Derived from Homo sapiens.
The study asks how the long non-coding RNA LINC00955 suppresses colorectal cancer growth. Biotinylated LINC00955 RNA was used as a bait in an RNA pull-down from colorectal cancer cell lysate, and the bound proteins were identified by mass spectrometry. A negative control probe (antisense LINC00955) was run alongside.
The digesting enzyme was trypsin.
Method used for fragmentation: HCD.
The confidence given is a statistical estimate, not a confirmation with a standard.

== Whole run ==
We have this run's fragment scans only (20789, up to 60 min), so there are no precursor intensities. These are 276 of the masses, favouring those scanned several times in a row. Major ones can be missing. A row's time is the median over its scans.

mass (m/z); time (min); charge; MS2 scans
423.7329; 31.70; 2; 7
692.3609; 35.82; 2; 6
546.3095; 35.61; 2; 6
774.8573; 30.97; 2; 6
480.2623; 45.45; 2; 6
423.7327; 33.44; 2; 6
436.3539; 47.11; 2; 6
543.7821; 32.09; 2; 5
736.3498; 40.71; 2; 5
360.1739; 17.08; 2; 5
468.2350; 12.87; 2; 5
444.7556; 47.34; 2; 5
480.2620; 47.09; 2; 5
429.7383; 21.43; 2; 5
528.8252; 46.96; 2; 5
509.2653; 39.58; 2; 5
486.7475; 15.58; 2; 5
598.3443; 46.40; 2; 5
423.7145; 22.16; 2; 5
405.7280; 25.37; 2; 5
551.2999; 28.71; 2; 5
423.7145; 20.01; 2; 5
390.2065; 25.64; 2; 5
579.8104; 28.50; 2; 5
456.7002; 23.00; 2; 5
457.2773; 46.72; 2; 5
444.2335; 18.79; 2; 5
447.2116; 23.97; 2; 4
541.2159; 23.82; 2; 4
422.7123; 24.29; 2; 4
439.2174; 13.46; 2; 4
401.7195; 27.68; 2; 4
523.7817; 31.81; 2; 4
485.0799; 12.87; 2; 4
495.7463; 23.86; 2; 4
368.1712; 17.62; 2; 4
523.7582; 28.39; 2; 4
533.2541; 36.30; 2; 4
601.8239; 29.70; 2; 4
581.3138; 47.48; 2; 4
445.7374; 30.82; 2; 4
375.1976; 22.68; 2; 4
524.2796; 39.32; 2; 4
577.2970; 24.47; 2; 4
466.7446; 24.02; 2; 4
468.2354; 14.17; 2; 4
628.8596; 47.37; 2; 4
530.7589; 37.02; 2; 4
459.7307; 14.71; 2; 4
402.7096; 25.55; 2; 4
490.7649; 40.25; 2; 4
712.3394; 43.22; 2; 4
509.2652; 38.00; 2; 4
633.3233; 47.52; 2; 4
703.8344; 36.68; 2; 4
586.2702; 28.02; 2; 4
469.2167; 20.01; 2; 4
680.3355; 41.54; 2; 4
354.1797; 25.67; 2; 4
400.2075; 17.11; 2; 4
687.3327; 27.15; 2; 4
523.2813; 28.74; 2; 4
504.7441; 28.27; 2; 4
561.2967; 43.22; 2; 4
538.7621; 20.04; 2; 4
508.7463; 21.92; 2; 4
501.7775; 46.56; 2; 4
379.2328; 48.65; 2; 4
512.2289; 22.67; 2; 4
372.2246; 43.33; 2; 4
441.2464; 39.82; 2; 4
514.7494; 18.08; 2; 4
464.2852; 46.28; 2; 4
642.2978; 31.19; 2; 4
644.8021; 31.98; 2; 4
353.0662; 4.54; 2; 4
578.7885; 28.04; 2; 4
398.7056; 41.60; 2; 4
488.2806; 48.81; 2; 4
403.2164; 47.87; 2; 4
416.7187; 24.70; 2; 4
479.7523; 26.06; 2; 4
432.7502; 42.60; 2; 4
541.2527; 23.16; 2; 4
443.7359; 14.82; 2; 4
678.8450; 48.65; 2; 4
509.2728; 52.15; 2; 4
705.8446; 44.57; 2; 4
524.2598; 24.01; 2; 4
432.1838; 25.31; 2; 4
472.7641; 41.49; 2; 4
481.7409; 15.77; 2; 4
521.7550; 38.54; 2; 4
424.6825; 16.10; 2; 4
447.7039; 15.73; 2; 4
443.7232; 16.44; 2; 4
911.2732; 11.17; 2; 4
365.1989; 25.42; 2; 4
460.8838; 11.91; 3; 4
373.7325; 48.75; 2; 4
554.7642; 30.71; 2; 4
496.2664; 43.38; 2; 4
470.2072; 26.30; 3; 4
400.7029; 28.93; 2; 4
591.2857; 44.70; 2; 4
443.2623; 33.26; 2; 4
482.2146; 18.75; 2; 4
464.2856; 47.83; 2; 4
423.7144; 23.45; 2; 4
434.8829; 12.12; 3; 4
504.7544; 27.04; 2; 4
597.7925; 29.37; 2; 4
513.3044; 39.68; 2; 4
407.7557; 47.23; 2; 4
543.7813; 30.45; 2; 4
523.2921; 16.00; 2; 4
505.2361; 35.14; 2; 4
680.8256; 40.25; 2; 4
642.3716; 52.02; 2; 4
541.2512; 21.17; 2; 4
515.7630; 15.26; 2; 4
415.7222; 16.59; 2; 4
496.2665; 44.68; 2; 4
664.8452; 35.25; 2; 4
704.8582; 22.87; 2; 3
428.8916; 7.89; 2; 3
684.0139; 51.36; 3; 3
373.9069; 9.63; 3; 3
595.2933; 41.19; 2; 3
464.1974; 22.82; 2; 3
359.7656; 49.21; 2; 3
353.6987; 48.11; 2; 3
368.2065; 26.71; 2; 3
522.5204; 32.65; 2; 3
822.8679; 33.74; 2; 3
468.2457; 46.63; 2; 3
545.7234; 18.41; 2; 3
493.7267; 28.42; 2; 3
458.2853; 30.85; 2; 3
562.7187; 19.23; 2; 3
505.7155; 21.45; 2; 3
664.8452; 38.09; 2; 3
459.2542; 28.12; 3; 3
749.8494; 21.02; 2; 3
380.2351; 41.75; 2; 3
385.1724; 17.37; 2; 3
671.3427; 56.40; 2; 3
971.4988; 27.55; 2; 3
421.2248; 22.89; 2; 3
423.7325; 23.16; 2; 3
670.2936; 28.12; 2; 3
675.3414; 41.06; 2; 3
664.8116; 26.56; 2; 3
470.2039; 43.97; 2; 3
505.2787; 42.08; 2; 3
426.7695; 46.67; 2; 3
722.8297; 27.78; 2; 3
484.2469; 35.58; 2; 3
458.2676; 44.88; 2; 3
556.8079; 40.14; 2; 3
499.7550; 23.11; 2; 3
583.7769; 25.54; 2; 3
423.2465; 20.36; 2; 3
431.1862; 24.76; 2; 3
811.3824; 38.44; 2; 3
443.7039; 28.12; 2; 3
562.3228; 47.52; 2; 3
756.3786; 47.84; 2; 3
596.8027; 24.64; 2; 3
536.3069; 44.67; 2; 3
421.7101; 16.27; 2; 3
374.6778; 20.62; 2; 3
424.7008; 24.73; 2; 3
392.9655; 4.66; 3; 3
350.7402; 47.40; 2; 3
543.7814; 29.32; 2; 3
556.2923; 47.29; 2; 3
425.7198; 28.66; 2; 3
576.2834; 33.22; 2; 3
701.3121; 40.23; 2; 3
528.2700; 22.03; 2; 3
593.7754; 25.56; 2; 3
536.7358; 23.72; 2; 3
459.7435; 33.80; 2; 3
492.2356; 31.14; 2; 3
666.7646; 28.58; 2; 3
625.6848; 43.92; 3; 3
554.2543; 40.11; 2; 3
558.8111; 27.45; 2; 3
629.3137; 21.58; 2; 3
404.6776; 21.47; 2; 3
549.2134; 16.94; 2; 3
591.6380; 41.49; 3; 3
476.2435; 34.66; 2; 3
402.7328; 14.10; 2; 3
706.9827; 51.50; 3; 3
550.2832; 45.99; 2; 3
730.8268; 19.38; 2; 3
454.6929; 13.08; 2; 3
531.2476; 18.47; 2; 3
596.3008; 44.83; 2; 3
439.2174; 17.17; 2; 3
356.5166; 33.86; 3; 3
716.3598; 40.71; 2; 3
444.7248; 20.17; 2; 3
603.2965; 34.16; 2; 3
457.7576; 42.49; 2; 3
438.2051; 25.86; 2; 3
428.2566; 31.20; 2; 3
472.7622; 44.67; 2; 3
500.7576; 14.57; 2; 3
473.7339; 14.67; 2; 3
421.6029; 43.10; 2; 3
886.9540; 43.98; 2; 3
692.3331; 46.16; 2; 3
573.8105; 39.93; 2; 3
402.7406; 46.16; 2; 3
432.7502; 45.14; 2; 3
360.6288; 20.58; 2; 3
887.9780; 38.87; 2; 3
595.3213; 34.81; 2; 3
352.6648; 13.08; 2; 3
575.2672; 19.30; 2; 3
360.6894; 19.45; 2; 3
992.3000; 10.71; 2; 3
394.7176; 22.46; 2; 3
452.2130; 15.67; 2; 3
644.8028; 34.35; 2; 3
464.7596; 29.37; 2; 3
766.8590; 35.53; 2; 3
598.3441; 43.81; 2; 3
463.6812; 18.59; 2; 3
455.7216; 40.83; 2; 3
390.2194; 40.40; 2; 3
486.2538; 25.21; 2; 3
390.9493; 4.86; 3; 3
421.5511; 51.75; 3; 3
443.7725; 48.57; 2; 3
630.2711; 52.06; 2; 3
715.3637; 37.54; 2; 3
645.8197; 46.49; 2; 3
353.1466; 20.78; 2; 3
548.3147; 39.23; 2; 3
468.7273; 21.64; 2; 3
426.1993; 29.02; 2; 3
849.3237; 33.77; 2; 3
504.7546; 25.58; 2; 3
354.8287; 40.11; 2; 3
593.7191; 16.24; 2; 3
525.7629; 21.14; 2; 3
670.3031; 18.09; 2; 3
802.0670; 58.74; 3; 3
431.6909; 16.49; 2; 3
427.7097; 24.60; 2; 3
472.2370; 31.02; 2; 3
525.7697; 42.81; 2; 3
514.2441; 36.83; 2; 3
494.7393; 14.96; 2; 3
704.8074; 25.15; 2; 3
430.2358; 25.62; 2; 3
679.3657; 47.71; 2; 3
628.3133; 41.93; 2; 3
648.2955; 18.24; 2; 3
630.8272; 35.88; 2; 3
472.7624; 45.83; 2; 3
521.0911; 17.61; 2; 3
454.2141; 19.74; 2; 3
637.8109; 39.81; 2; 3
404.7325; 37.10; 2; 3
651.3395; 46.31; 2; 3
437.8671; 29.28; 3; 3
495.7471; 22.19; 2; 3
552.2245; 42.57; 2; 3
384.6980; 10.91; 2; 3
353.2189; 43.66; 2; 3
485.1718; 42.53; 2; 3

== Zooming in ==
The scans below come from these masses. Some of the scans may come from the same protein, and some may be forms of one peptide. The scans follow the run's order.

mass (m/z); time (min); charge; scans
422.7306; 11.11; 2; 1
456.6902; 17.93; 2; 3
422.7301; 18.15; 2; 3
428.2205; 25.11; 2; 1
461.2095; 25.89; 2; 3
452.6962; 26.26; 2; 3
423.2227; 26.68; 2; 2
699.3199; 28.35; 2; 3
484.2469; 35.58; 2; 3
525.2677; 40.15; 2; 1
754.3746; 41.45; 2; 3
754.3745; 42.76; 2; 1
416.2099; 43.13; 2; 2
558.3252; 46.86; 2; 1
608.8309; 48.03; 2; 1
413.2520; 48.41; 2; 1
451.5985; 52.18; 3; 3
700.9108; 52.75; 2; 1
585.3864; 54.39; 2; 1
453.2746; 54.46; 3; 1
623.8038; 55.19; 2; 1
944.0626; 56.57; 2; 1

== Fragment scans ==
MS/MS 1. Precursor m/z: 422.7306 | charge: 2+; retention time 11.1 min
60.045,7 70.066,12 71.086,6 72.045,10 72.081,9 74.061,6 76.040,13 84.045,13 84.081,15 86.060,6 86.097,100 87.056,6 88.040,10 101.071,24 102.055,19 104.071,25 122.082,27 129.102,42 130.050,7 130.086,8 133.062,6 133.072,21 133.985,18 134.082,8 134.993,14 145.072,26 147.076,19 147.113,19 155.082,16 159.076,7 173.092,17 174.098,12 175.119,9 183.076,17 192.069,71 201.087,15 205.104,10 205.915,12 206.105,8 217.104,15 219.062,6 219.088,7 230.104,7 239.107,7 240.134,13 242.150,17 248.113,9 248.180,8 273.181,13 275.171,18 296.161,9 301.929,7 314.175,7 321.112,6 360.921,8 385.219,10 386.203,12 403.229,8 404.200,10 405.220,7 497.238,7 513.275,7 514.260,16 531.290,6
Fragment assignments: y1 +Q = 147.076, y2 +K = 275.171, y3 +Q = 403.229, y4 +Q = 531.290, b2 +EA = 201.087, b3 +L = 314.175, y1-NH3 = 130.050, y3-H2O = 385.219, y3-NH3 = 386.203, y4-H2O = 513.275, y4-NH3 = 514.260, b2-H2O = 183.076, b3-H2O = 296.161, a1 = 102.055, a2 = 173.092, imm E-H2O = 84.045, imm K-NH3 = 84.081, imm L/I = 86.097, imm Q = 101.071
Peptide: EALQQKQ
Estimated confidence: 0.98

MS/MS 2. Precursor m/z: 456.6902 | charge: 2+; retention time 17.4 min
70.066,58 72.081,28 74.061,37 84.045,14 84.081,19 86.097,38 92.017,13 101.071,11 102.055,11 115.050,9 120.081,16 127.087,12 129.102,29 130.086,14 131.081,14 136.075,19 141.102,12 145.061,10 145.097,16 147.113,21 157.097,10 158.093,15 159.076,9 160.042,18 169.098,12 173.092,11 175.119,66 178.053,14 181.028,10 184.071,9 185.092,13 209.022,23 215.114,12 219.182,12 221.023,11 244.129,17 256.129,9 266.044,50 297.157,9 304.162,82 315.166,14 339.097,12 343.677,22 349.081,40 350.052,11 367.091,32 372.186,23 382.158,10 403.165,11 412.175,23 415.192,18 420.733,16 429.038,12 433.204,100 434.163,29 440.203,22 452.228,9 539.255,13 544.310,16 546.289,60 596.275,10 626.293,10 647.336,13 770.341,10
Fragment assignments: y1 +R = 175.119, y2 +E = 304.162, y3 +E = 433.204, y4 +L = 546.289, y5 +T = 647.336, b2 +C[Trioxidation]G = 209.022, b3 +G = 266.044, b4 +T = 367.091, y1-NH3 = 158.093, y3-H2O = 415.192, y5-H2O 2+ = 315.166, y6-H2O 2+ = 343.677, y7-H2O 2+ = 372.186, b4-H2O = 349.081, a2 = 181.028, a4 = 339.097, internal-GG = 115.050, internal-GT-CO = 131.081, internal-GT = 159.076, imm T = 74.061, imm E-H2O = 84.045, imm L/I = 86.097, imm E = 102.055
Peptide: C[Trioxidation]GGTLEER
Estimated confidence: 0.85

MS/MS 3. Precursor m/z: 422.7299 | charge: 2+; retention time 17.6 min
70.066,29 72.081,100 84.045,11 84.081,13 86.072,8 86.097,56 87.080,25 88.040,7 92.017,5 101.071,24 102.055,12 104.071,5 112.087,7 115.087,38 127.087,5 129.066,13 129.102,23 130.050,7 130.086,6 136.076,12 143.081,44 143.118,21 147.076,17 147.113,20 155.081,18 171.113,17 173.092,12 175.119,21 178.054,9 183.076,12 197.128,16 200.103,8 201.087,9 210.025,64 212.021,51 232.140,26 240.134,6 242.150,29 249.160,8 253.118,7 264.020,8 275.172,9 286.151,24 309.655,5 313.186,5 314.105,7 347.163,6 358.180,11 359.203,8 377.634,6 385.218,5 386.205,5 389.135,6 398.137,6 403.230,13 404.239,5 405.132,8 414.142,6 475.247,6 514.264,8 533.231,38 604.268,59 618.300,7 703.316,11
The same precursor as scan 1, but 7 min later. The peaks in common include that scan's b2, y1, y2 and y3.
Fragment assignments: y1 +Q = 147.076, y2 +K = 275.172, y3 +Q = 403.230, b2 +EA = 201.087, y1-H2O = 129.066, y1-NH3 = 130.050, y3-H2O = 385.218, y3-NH3 = 386.205, y4-NH3 = 514.264, b2-H2O = 183.076, a1 = 102.055, a2 = 173.092, imm E-H2O = 84.045, imm K-NH3 = 84.081, imm L/I = 86.097, imm Q = 101.071
Peptide: EALQQKQ
Estimated confidence: 0.90
Probable co-eluting peptide: AAVAGEDGR/2 at m/z 423.21, with b2 = 143.081, y1 = 175.119, y2 = 232.140, b3 = 242.150, b4 = 313.186, y5 = 533.231, y6 = 604.268

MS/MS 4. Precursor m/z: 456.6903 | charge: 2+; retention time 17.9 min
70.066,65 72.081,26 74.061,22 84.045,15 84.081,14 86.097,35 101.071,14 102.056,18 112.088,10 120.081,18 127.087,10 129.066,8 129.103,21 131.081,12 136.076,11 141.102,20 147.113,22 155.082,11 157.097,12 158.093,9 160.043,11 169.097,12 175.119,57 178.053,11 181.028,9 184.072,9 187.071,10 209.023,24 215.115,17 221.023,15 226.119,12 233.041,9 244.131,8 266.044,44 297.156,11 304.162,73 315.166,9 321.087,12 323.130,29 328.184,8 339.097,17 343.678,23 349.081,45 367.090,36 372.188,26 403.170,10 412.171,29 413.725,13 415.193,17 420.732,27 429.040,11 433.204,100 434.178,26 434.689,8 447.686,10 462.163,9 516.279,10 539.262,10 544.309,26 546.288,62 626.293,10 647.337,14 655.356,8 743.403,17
Same precursor as scan 2. Shared peaks include scan 2's b2, b3, b4, y1, y2, y3, y4 and y5.
Fragment assignments: y1 +R = 175.119, y2 +E = 304.162, y3 +E = 433.204, y4 +L = 546.288, y5 +T = 647.337, b2 +C[Trioxidation]G = 209.023, b3 +G = 266.044, b4 +T = 367.090, y1-NH3 = 158.093, y3-H2O = 415.193, y5-H2O 2+ = 315.166, y6-H2O 2+ = 343.678, y7-H2O 2+ = 372.188, b4-H2O = 349.081, b5-H2O = 462.163, a2 = 181.028, a4 = 339.097, parent-H2O 2+ = 447.686, imm T = 74.061, imm E-H2O = 84.045, imm L/I = 86.097, imm E = 102.056, imm R-NH3 = 112.088
Peptide: C[Trioxidation]GGTLEER
Estimated confidence: 0.85

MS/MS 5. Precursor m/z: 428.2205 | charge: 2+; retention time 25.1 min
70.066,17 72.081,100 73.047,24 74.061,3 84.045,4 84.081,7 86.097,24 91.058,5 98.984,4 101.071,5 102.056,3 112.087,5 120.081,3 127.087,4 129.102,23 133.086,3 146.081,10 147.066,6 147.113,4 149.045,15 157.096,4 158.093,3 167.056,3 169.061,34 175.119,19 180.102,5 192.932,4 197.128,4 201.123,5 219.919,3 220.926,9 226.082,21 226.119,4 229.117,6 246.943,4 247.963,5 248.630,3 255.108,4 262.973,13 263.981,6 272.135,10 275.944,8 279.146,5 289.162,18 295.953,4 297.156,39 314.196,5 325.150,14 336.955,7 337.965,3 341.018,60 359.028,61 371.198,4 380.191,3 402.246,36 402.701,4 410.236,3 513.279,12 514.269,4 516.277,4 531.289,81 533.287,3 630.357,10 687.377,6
Fragment assignments: y1 +R = 175.119, y2 +N = 289.162, y3 +I = 402.246, y5 +ID = 630.357, b2 +[Gln->pyro-Glu]-QN = 226.082, y1-NH3 = 158.093, y2-NH3 = 272.135, a1 = 84.045, imm L/I = 86.097, imm Q = 101.071, imm R-NH3 = 112.087
Peptide: [Gln->pyro-Glu]-QNIDINR
Estimated confidence: 0.50
Not ruled out: [Gln->pyro-Glu]-QNLDLNR (0.50)
The sequence fits with Ile and with Leu.

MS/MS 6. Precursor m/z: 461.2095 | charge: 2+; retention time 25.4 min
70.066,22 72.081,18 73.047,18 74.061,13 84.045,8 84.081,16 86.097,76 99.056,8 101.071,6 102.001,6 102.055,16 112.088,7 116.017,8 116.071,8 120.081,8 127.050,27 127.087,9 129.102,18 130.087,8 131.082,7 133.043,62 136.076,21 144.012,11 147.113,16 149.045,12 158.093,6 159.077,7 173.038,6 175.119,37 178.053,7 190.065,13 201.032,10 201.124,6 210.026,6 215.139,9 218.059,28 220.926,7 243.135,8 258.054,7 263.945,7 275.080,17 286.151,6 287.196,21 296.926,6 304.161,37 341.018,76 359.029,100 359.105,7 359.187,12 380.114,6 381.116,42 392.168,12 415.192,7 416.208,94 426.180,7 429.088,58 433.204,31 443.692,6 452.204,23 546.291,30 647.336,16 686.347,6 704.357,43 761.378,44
Against scan 4, this peptide measures about 9.04 Da heavier. Shared peaks include scan 4's y1, y2, y3, y4 and y5. Moved by the same mass: that scan's b2 to 218.059, b3 to 275.080.
Fragment assignments: y1 +R = 175.119, y2 +E = 304.161, y3 +E = 433.204, y4 +L = 546.291, y5 +T = 647.336, y6 +G = 704.357, y7 +G = 761.378, b2 +C[Carbamidomethyl]G = 218.059, b3 +G = 275.080, y1-NH3 = 158.093, y2-H2O = 286.151, y3-H2O = 415.192, y6-H2O = 686.347, a1 = 133.043, a2 = 190.065, parent-H2O 2+ = 452.204, imm T = 74.061, imm E-H2O = 84.045, imm L/I = 86.097, imm E = 102.055, imm R-NH3 = 112.088
Peptide: C[Carbamidomethyl]GGTLEER
Estimated confidence: 0.99

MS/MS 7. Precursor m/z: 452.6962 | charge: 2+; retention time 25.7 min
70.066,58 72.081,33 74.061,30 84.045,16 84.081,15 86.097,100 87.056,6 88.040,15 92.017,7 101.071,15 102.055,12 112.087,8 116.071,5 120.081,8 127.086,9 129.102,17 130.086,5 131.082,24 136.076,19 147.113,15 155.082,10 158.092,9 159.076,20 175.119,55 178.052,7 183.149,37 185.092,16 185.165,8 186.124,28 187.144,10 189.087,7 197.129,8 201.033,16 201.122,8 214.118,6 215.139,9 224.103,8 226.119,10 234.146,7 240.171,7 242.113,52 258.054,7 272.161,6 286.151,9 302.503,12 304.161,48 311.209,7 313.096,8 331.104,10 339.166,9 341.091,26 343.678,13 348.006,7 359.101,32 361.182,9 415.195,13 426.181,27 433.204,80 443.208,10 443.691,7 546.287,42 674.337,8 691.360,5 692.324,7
Compared with scan 6, the neutral mass is about 17.03 Da lighter. Shared peaks include that scan's y1, y2, y3 and y4. Moved by the same mass: that scan's b2 to 201.033, b3 to 258.054.
Fragment assignments: y1 +R = 175.119, y2 +E = 304.161, y3 +E = 433.204, y4 +L = 546.287, b2 +C[Pyro-carbamidomethyl]G = 201.033, b3 +G = 258.054, b4 +T = 359.101, y1-NH3 = 158.092, y2-H2O = 286.151, y3-H2O = 415.195, y6-H2O 2+ = 343.678, b4-H2O = 341.091, a4 = 331.104, parent-H2O 2+ = 443.691, internal-GTL = 272.161, imm T = 74.061, imm E-H2O = 84.045, imm L/I = 86.097, imm E = 102.055, imm R-NH3 = 112.087
Peptide: C[Pyro-carbamidomethyl]GGTLEER
Estimated confidence: 0.75

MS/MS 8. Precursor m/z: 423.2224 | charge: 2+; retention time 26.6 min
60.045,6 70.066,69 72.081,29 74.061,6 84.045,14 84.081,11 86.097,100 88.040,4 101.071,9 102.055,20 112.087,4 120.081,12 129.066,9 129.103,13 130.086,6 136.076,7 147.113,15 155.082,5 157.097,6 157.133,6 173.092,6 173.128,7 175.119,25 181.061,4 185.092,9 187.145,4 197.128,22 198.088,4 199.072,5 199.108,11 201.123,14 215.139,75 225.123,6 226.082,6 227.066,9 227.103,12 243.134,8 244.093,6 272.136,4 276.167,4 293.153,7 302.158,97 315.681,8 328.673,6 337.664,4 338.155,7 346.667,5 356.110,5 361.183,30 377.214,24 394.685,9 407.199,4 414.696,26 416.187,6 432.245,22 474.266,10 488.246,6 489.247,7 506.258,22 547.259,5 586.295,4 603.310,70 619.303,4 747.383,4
Fragment assignments: y1 +R = 175.119, y2 +T = 276.167, y3 +T = 377.214, y4 +E = 506.258, y5 +P = 603.310, y5 2+ = 302.158, b2 +EI = 243.134, y4-H2O = 488.246, y5-H2O 2+ = 293.153, b2-H2O = 225.123, a1 = 102.055, a2 = 215.139, internal-PE-CO = 199.108, internal-PE = 227.103, imm P = 70.066, imm T = 74.061, imm E-H2O = 84.045, imm L/I = 86.097, imm R-NH3 = 112.087
Peptide: EIPETTR
Estimated confidence: 0.98

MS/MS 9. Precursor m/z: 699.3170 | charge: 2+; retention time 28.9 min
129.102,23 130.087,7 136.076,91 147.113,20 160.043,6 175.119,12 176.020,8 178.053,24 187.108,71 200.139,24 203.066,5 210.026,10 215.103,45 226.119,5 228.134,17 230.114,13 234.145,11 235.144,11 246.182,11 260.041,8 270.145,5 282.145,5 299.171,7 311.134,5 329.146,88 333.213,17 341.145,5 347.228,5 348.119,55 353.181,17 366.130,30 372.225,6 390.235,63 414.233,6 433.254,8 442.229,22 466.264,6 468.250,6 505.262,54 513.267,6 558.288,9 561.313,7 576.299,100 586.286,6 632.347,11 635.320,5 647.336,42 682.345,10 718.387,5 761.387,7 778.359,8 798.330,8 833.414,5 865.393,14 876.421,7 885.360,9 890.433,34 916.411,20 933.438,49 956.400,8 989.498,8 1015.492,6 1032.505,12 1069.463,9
Fragment assignments: y1 +K = 147.113, y2 +V = 246.182, y3 +S = 333.213, y4 +G = 390.235, y5 +D = 505.262, y6 +A = 576.299, y7 +A = 647.336, y8 +C[Trioxidation] = 798.330, y9 +S = 885.360, y10 +A = 956.400, b2 +DV = 215.103, b3 +N = 329.146, b4 +L = 442.229, b5 +A = 513.267, y1-H2O = 129.102, y1-NH3 = 130.087, y4-H2O = 372.225, y6-H2O = 558.288, b3-H2O = 311.134, a2 = 187.108, a4 = 414.233, internal-NL-CO = 200.139, internal-NL = 228.134, internal-NLA = 299.171
Peptide: DVNLASC[Trioxidation]AADGSVK
Estimated confidence: 0.90

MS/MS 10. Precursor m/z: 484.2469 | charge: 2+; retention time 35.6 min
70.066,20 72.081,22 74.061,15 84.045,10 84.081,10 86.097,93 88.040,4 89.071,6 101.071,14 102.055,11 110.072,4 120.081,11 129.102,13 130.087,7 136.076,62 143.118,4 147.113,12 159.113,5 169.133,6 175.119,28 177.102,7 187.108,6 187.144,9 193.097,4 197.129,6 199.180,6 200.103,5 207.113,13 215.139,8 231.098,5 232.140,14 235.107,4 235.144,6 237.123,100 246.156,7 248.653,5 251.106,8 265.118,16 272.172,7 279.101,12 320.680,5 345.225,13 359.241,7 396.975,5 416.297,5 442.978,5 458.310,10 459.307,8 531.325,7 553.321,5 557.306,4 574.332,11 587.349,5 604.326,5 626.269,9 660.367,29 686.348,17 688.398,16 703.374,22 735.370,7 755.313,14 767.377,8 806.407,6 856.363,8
Fragment assignments: y1 +R = 175.119, y3 +LK[Carbamyl] = 459.307, y4 +D = 574.332, y5 +E = 703.374, b2 +TY = 265.118, y4-NH3 = 557.306, y5-NH3 = 686.348, a1 = 74.061, a2 = 237.123, imm E-H2O = 84.045, imm L/I = 86.097, imm D = 88.040, imm E = 102.055, imm Y = 136.076
Peptide: TYEDLK[Carbamyl]R
Estimated confidence: 0.85

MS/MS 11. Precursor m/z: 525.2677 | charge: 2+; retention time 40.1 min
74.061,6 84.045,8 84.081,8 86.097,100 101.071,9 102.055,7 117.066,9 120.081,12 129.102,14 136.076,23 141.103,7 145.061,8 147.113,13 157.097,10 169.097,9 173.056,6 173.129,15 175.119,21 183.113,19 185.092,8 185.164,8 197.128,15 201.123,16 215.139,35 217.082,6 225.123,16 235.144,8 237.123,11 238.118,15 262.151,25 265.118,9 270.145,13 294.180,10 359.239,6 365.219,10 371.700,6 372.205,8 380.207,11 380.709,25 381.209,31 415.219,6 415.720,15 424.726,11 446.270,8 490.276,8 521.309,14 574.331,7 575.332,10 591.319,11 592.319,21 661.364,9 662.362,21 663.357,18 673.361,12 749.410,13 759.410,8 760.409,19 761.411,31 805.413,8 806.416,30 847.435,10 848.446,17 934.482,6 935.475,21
Fragment assignments: -
Peptide: no confident match

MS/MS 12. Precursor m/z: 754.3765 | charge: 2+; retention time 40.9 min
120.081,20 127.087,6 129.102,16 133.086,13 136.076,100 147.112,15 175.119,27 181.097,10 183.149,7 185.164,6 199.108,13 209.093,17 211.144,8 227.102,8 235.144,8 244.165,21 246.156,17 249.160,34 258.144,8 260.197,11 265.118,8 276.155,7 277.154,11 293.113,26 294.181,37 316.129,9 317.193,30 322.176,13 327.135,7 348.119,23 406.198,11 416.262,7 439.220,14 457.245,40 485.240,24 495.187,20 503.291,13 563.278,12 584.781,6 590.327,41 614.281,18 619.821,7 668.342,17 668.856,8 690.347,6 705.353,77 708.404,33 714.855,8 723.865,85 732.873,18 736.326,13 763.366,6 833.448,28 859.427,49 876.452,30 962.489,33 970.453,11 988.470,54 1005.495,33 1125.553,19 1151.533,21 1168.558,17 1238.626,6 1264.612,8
Fragment assignments: -
Peptide: none found

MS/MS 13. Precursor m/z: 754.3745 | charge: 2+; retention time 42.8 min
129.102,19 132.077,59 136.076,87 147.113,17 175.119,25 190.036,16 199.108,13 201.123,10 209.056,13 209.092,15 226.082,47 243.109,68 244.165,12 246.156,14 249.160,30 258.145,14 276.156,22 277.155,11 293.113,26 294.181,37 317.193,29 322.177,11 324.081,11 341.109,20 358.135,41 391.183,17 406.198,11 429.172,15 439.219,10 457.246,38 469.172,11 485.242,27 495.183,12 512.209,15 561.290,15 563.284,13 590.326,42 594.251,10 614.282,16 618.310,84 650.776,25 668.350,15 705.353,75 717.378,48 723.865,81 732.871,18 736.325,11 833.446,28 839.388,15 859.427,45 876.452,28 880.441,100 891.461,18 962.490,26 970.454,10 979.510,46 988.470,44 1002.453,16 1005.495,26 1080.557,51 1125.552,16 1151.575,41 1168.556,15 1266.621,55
Fragment assignments: -
Peptide: unidentified

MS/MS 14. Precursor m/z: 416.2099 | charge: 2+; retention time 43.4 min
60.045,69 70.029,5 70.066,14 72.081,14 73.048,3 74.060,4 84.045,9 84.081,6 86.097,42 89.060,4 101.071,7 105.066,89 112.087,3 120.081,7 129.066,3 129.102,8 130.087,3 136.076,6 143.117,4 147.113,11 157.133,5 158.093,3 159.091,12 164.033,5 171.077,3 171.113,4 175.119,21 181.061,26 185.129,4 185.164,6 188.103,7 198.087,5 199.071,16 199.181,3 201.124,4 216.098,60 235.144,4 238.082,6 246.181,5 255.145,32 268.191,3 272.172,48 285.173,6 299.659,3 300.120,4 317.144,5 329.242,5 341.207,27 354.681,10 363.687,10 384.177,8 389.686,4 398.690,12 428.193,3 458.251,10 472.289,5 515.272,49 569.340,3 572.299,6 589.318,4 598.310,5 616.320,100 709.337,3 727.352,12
Fragment assignments: y1 +R = 175.119, y2 +P = 272.172, y3 +W = 458.251, y4 +G = 515.272, y5 +T = 616.320, b2 +SQ = 216.098, b3 +T = 317.144, y1-NH3 = 158.093, y2-NH3 = 255.145, y5-H2O = 598.310, y5-H2O 2+ = 299.659, y6-NH3 = 727.352, y6-H2O 2+ = 363.687, b2-H2O = 198.087, b2-NH3 = 199.071, b3-NH3 = 300.120, a1 = 60.045, a2 = 188.103, imm P = 70.066, imm T = 74.060, imm Q-NH3 = 84.045, imm Q = 101.071, imm R-NH3 = 112.087, imm W = 159.091
Peptide: SQTGWPR
Estimated confidence: 0.99

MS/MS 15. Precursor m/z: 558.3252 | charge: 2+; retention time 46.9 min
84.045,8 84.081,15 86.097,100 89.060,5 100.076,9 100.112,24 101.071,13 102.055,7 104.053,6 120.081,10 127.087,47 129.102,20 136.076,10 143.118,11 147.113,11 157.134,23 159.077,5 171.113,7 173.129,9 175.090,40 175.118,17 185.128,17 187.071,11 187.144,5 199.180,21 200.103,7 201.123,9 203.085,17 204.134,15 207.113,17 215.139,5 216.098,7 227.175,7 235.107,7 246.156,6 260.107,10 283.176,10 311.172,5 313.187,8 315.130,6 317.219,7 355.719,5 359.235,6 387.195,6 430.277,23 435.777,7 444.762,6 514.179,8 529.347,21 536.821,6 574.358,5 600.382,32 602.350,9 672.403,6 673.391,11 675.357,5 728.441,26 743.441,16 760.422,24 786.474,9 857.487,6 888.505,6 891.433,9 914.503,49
Fragment assignments: y1 +K = 147.113, y2 +G = 204.134, y3 +L = 317.219, y6 +SGI = 574.358, y8 +GE = 760.422, b2 +LA = 185.128, y1-H2O = 129.102, y9-NH3 = 914.503, a2 = 157.134, imm E-H2O = 84.045, imm K-NH3 = 84.081, imm L/I = 86.097, imm E = 102.055
Peptide: LAK[Carbamyl]GESGILGK
Estimated confidence: 0.70

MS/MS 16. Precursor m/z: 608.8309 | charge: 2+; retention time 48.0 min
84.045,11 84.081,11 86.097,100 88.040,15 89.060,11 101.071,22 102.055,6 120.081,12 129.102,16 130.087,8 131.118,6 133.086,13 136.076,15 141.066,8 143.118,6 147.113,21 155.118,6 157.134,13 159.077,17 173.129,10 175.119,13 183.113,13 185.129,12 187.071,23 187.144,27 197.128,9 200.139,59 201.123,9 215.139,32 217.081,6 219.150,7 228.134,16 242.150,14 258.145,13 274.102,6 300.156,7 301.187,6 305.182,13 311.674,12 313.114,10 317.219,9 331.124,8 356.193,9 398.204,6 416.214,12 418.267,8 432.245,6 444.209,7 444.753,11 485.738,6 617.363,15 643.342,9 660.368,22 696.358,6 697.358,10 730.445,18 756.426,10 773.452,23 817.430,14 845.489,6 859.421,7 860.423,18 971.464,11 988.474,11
Fragment assignments: y1 +K = 147.113, y3 +GL = 317.219, y4 +D = 432.245, y6 +GK[Carbamyl] = 660.368, y7 +L = 773.452, b2 +GE = 187.071, b3 +S = 274.102, b4 +G = 331.124, b5 +I = 444.209, y1-H2O = 129.102, y1-NH3 = 130.087, y6-NH3 = 643.342, y7-NH3 = 756.426, b4-H2O = 313.114, a2 = 159.077, a5 = 416.214, internal-SGI = 258.145, imm E-H2O = 84.045, imm K-NH3 = 84.081, imm L/I = 86.097, imm D = 88.040, imm E = 102.055
Peptide: GESGILGK[Carbamyl]DGLK
Estimated confidence: 0.90

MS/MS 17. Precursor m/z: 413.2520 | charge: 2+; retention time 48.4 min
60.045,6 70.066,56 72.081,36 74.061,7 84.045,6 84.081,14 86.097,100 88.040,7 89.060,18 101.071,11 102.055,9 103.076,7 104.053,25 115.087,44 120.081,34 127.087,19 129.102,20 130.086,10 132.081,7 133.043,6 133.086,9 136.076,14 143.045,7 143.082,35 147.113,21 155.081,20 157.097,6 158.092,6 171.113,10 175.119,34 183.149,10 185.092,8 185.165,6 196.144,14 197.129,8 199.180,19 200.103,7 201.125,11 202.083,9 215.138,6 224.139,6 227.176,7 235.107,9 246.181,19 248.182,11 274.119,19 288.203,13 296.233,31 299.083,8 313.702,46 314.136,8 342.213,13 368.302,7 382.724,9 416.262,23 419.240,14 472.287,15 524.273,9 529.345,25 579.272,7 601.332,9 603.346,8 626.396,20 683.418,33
Fragment assignments: y1 +R = 175.119, y2 +L = 288.203, y3 +Q = 416.262, y4 +L = 529.345, y5 +P = 626.396, y5 2+ = 313.702, y6 +G = 683.418, y6 2+ = 342.213, b2 +AA = 143.082, b3 +G = 200.103, y1-NH3 = 158.092, a2 = 115.087, internal-GP-CO = 127.087, internal-GP = 155.081, imm P = 70.066, imm Q-NH3 = 84.045, imm L/I = 86.097, imm Q = 101.071
Peptide: AAGPLQLR
Estimated confidence: 0.99

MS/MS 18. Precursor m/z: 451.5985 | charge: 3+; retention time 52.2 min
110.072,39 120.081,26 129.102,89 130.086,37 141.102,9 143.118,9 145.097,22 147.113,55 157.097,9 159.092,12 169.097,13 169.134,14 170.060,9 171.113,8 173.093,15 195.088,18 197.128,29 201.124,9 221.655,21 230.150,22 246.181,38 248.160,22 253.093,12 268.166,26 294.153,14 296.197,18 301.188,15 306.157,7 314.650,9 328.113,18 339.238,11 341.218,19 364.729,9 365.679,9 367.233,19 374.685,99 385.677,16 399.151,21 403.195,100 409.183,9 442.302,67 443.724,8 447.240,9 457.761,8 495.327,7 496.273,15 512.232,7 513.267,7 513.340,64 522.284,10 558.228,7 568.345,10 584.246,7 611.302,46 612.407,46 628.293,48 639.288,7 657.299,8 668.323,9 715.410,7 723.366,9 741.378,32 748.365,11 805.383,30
Fragment assignments: y1 +K = 147.113, y2 +V = 246.181, y4 +PV = 442.302, y4 2+ = 221.655, y5 +A = 513.340, y6 +V = 612.407, b2 +TK = 230.150, b3 +A = 301.188, b5 +PD = 513.267, b6 +D = 628.293, b6 2+ = 314.650, b7 +L = 741.378, y1-H2O = 129.102, y1-NH3 = 130.086, b7-H2O = 723.366, b9-H2O 2+ = 447.240, internal-VAP = 268.166, internal-PVV = 296.197, internal-PDD = 328.113, internal-VAPV = 367.233, internal-APDD = 399.151, internal-PDDLVA = 611.302
Peptide: TKAPDDLVAPVVK
Estimated confidence: 0.99

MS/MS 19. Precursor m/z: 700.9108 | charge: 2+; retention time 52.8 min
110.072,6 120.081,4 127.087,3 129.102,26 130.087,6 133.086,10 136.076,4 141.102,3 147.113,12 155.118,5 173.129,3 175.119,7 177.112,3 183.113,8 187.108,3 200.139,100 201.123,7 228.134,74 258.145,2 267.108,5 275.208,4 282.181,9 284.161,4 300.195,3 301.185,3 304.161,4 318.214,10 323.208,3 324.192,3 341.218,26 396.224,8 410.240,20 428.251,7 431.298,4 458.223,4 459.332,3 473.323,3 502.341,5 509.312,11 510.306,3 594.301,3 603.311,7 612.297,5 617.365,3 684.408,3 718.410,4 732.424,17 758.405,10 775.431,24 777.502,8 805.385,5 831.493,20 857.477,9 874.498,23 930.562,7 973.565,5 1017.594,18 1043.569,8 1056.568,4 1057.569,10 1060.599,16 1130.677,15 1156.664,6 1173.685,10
Fragment assignments: y1 +K = 147.113, y2 +K[Carbamyl] = 318.214, y3 +L = 431.298, y5 +DA = 617.365, y6 +T = 718.410, y7 +G = 775.431, y8 +V = 874.498, y9 +V = 973.565, y10 +S = 1060.599, y11 +L = 1173.685, b2 +NI = 228.134, b3 +L = 341.218, b4 +S = 428.251, y1-H2O = 129.102, y1-NH3 = 130.087, y2-NH3 = 301.185, y7-NH3 = 758.405, y8-NH3 = 857.477, y10-NH3 = 1043.569, y11-NH3 = 1156.664, b3-H2O = 323.208, b3-NH3 = 324.192, b4-H2O = 410.240, b5-H2O = 509.312, a2 = 200.139, internal-LS-CO = 173.129, internal-LS-H2O = 183.113, internal-SV = 187.108, internal-LS = 201.123, internal-VGT = 258.145
Peptide: NILSVVGTDALK[Carbamyl]K
Estimated confidence: 0.90

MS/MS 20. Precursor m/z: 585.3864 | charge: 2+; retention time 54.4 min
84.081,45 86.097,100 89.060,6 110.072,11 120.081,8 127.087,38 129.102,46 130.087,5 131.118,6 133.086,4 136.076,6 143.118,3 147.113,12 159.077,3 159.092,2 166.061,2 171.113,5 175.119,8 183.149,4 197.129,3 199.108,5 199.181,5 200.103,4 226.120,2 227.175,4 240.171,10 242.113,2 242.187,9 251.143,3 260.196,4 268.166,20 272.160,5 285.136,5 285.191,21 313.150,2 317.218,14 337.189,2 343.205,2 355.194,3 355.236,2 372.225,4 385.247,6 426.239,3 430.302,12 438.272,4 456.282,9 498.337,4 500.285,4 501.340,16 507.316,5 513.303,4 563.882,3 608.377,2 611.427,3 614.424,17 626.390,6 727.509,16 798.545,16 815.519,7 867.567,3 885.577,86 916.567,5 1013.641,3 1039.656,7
Fragment assignments: y1 +K = 147.113, y2 +L = 260.196, y3 +G = 317.218, y4 +L = 430.302, y5 +A = 501.340, y6 +L = 614.424, y7 +L = 727.509, y8 +A = 798.545, y9 +S = 885.577, b2 +LK[Carbamyl] = 285.191, b3 +S = 372.225, y1-H2O = 129.102, y1-NH3 = 130.087, y2-H2O = 242.187, y9-H2O = 867.567, y10-NH3 = 1039.656, b2-NH3 = 268.166, b3-NH3 = 355.194, b4-NH3 = 426.239, internal-LG-CO = 143.118, internal-SA = 159.077, internal-LG = 171.113, internal-LL-CO = 199.181, internal-LL = 227.175, internal-SAL = 272.160, internal-LALG = 355.236, internal-SALL = 385.247, imm K-NH3 = 84.081, imm L/I = 86.097
Peptide: LK[Carbamyl]SALLALGLK
Estimated confidence: 0.90

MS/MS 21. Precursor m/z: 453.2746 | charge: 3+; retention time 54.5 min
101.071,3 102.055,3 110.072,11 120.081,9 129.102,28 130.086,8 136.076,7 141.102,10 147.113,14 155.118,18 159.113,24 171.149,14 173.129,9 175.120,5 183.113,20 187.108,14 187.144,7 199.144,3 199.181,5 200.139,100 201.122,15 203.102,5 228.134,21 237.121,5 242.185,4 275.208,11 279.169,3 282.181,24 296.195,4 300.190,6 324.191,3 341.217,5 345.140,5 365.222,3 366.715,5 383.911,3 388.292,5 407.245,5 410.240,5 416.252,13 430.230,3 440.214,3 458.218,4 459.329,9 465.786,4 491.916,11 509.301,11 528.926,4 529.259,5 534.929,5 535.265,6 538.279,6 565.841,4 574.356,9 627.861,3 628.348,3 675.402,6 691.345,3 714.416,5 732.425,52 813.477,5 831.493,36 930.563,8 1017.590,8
Compared with scan 19, the neutral mass is about 43.01 Da lighter. Shared peaks include that scan's b2, b3 and y1. Moved by the same mass: scan 19's y2 to 275.208, y3 to 388.292, y5 to 574.356, y6 to 675.402, y7 to 732.425.
Fragment assignments: y1 +K = 147.113, y2 +K = 275.208, y3 +L = 388.292, y4 +A = 459.329, y5 +D = 574.356, y6 +T = 675.402, y7 +G = 732.425, y7 2+ = 366.715, y8 +V = 831.493, y8 2+ = 416.252, y9 +V = 930.563, y9 2+ = 465.786, y10 +S = 1017.590, y10 2+ = 509.301, y11 2+ +L = 565.841, b2 +NI = 228.134, b3 +L = 341.217, y1-H2O = 129.102, y1-NH3 = 130.086, y5-NH3 2+ = 279.169, y7-H2O = 714.416, y8-H2O = 813.477, y8-H2O 2+ = 407.245, b3-NH3 = 324.191, b4-H2O = 410.240, a2 = 200.139, internal-SV-CO = 159.113, internal-VV-CO = 171.149, internal-LS-CO = 173.129, internal-LS-H2O = 183.113, internal-SV = 187.108, internal-VV = 199.144, internal-LS = 201.122, internal-LK = 242.185, internal-LSV-H2O = 282.181, internal-LSV = 300.190, internal-GTDA = 345.140
Peptide: NILSVVGTDALKK
Estimated confidence: 0.99

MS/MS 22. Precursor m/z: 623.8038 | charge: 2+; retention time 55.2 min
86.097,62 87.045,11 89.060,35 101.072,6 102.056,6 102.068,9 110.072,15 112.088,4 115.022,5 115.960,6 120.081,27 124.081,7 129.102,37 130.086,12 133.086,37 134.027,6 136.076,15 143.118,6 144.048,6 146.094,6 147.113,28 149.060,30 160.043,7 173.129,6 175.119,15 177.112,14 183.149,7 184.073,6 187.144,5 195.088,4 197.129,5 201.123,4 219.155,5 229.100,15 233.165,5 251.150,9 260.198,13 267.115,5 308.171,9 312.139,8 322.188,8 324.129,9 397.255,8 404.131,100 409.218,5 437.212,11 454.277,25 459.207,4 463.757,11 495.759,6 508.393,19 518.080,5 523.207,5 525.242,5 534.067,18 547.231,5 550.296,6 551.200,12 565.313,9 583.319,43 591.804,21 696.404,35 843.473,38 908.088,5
Fragment assignments: y1 +K = 147.113, y2 +L = 260.198, y3 +H = 397.255, y4 +G = 454.277, y5 +E = 583.319, y6 +L = 696.404, y7 +F = 843.473, y8 2+ +M[Oxidation] = 495.759, b3 +C[Pyro-carbamidomethyl]IM[Oxidation] = 404.131, b4 +F = 551.200, y1-H2O = 129.102, y1-NH3 = 130.086, y5-H2O = 565.313, y8-CH4SO 2+ = 463.757, a2 = 229.100, a4 = 523.207, parent-CH4SO 2+ = 591.804, internal-GH = 195.088, internal-HL = 251.150, internal-GHL = 308.171, internal-EGH = 324.129, internal-LEGH = 437.212, imm L/I = 86.097, imm E = 102.056, imm H = 110.072, imm F = 120.081
Peptide: C[Pyro-carbamidomethyl]IM[Oxidation]FLEGHLK
Estimated confidence: 0.75

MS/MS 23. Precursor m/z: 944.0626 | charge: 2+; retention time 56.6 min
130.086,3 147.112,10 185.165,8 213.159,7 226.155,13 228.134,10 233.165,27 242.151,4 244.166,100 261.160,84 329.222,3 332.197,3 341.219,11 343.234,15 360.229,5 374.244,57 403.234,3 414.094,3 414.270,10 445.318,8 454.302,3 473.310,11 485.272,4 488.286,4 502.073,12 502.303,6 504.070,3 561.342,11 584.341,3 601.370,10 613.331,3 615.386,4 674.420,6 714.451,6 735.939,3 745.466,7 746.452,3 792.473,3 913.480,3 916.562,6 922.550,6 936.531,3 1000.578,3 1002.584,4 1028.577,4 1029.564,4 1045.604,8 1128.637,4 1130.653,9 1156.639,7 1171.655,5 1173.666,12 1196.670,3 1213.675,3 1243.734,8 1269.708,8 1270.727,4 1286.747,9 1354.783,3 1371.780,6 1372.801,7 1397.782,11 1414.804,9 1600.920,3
Fragment assignments: y1 +K = 147.112, y2 +P = 244.166, y3 +V = 343.234, y4 +A = 414.270, y5 +F = 561.342, y6 +L = 674.420, y7 +A = 745.466, y8 +K[Carbamyl] = 916.562, y9 +E = 1045.604, y10 +Q = 1173.666, y11 +L = 1286.747, y12 +Q = 1414.804, b2 +LF = 261.160, b3 +L = 374.244, b4 +V = 473.310, b5 +Q = 601.370, b6 +L = 714.451, y1-NH3 = 130.086, y2-H2O = 226.155, y9-NH3 = 1028.577, y10-NH3 = 1156.639, y11-NH3 = 1269.708, y12-NH3 = 1397.782, b5-NH3 = 584.341, b10-NH3 = 1196.670, a2 = 233.165, a4 = 445.318, internal-LV-CO = 185.165, internal-LV = 213.159, internal-VQ = 228.134, internal-QL = 242.151, internal-ALF = 332.197, internal-LVQ = 341.219, internal-FLV = 360.229, internal-ALFA = 403.234, internal-LVQL = 454.302, internal-EK[Carbamyl]AL = 485.272, internal-FLVQ = 488.286
Peptide: LFLVQLQEK[Carbamyl]ALFAVPK
Estimated confidence: 0.90

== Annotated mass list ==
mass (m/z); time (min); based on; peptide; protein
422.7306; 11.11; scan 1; EALQQKQ; LSM2
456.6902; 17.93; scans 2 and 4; C[Trioxidation]GGTLEER; SF3A3
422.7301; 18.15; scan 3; EALQQKQ; LSM2
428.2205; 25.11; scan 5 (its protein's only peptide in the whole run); [Gln->pyro-Glu]-QNIDINR (I or L uncertain); CPZ (or a close relative) (rests on one peptide)
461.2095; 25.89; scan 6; C[Carbamidomethyl]GGTLEER; SF3A3
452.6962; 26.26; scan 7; C[Pyro-carbamidomethyl]GGTLEER (uncertain); SF3A3, if the peptide is right
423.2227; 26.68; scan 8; EIPETTR; PRPF4
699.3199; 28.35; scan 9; DVNLASC[Trioxidation]AADGSVK; PRPF4
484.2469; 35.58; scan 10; TYEDLK[Carbamyl]R; SF3A3
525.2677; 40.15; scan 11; unassigned; -
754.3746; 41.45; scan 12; unassigned; -
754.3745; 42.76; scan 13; unassigned; -
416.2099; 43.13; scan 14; SQTGWPR; NUDT21
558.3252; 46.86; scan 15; LAK[Carbamyl]GESGILGK (uncertain); PRPF4, if the peptide is right
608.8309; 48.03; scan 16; GESGILGK[Carbamyl]DGLK; PRPF4
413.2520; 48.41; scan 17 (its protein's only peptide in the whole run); AAGPLQLR; PSMB1 (rests on one peptide)
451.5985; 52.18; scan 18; TKAPDDLVAPVVK; PRPF4
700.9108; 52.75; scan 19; NILSVVGTDALK[Carbamyl]K; PRPF4
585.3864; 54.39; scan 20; LK[Carbamyl]SALLALGLK; SF3A3
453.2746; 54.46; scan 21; NILSVVGTDALKK; PRPF4
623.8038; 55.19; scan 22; C[Pyro-carbamidomethyl]IM[Oxidation]FLEGHLK (uncertain); PRPF4, if the peptide is right
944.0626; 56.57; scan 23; LFLVQLQEK[Carbamyl]ALFAVPK; NUDT21

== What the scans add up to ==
- Scans 2, 4, 6, 10 and 20: 3 peptides of Splicing factor 3A subunit 3 (SF3A3, Q12874). These scans cover residues 263-281 and 491-497 of its 501 residues. Scan 7 may belong here too.
- Scans 8, 9, 16, 18, 19 and 21: 5 peptides of U4/U6 small nuclear ribonucleoprotein Prp4 (PRPF4, O43172). These scans cover residues 14-26, 46-57, 135-147, 201-207 and 293-306 of its 522 residues. Scans 15 and 22 may belong here too.
- Scans 14 and 23: 2 peptides of Cleavage and polyadenylation specificity factor subunit 5 (NUDT21, O43809). These scans cover residues 9-15 and 174-189 of its 227 residues.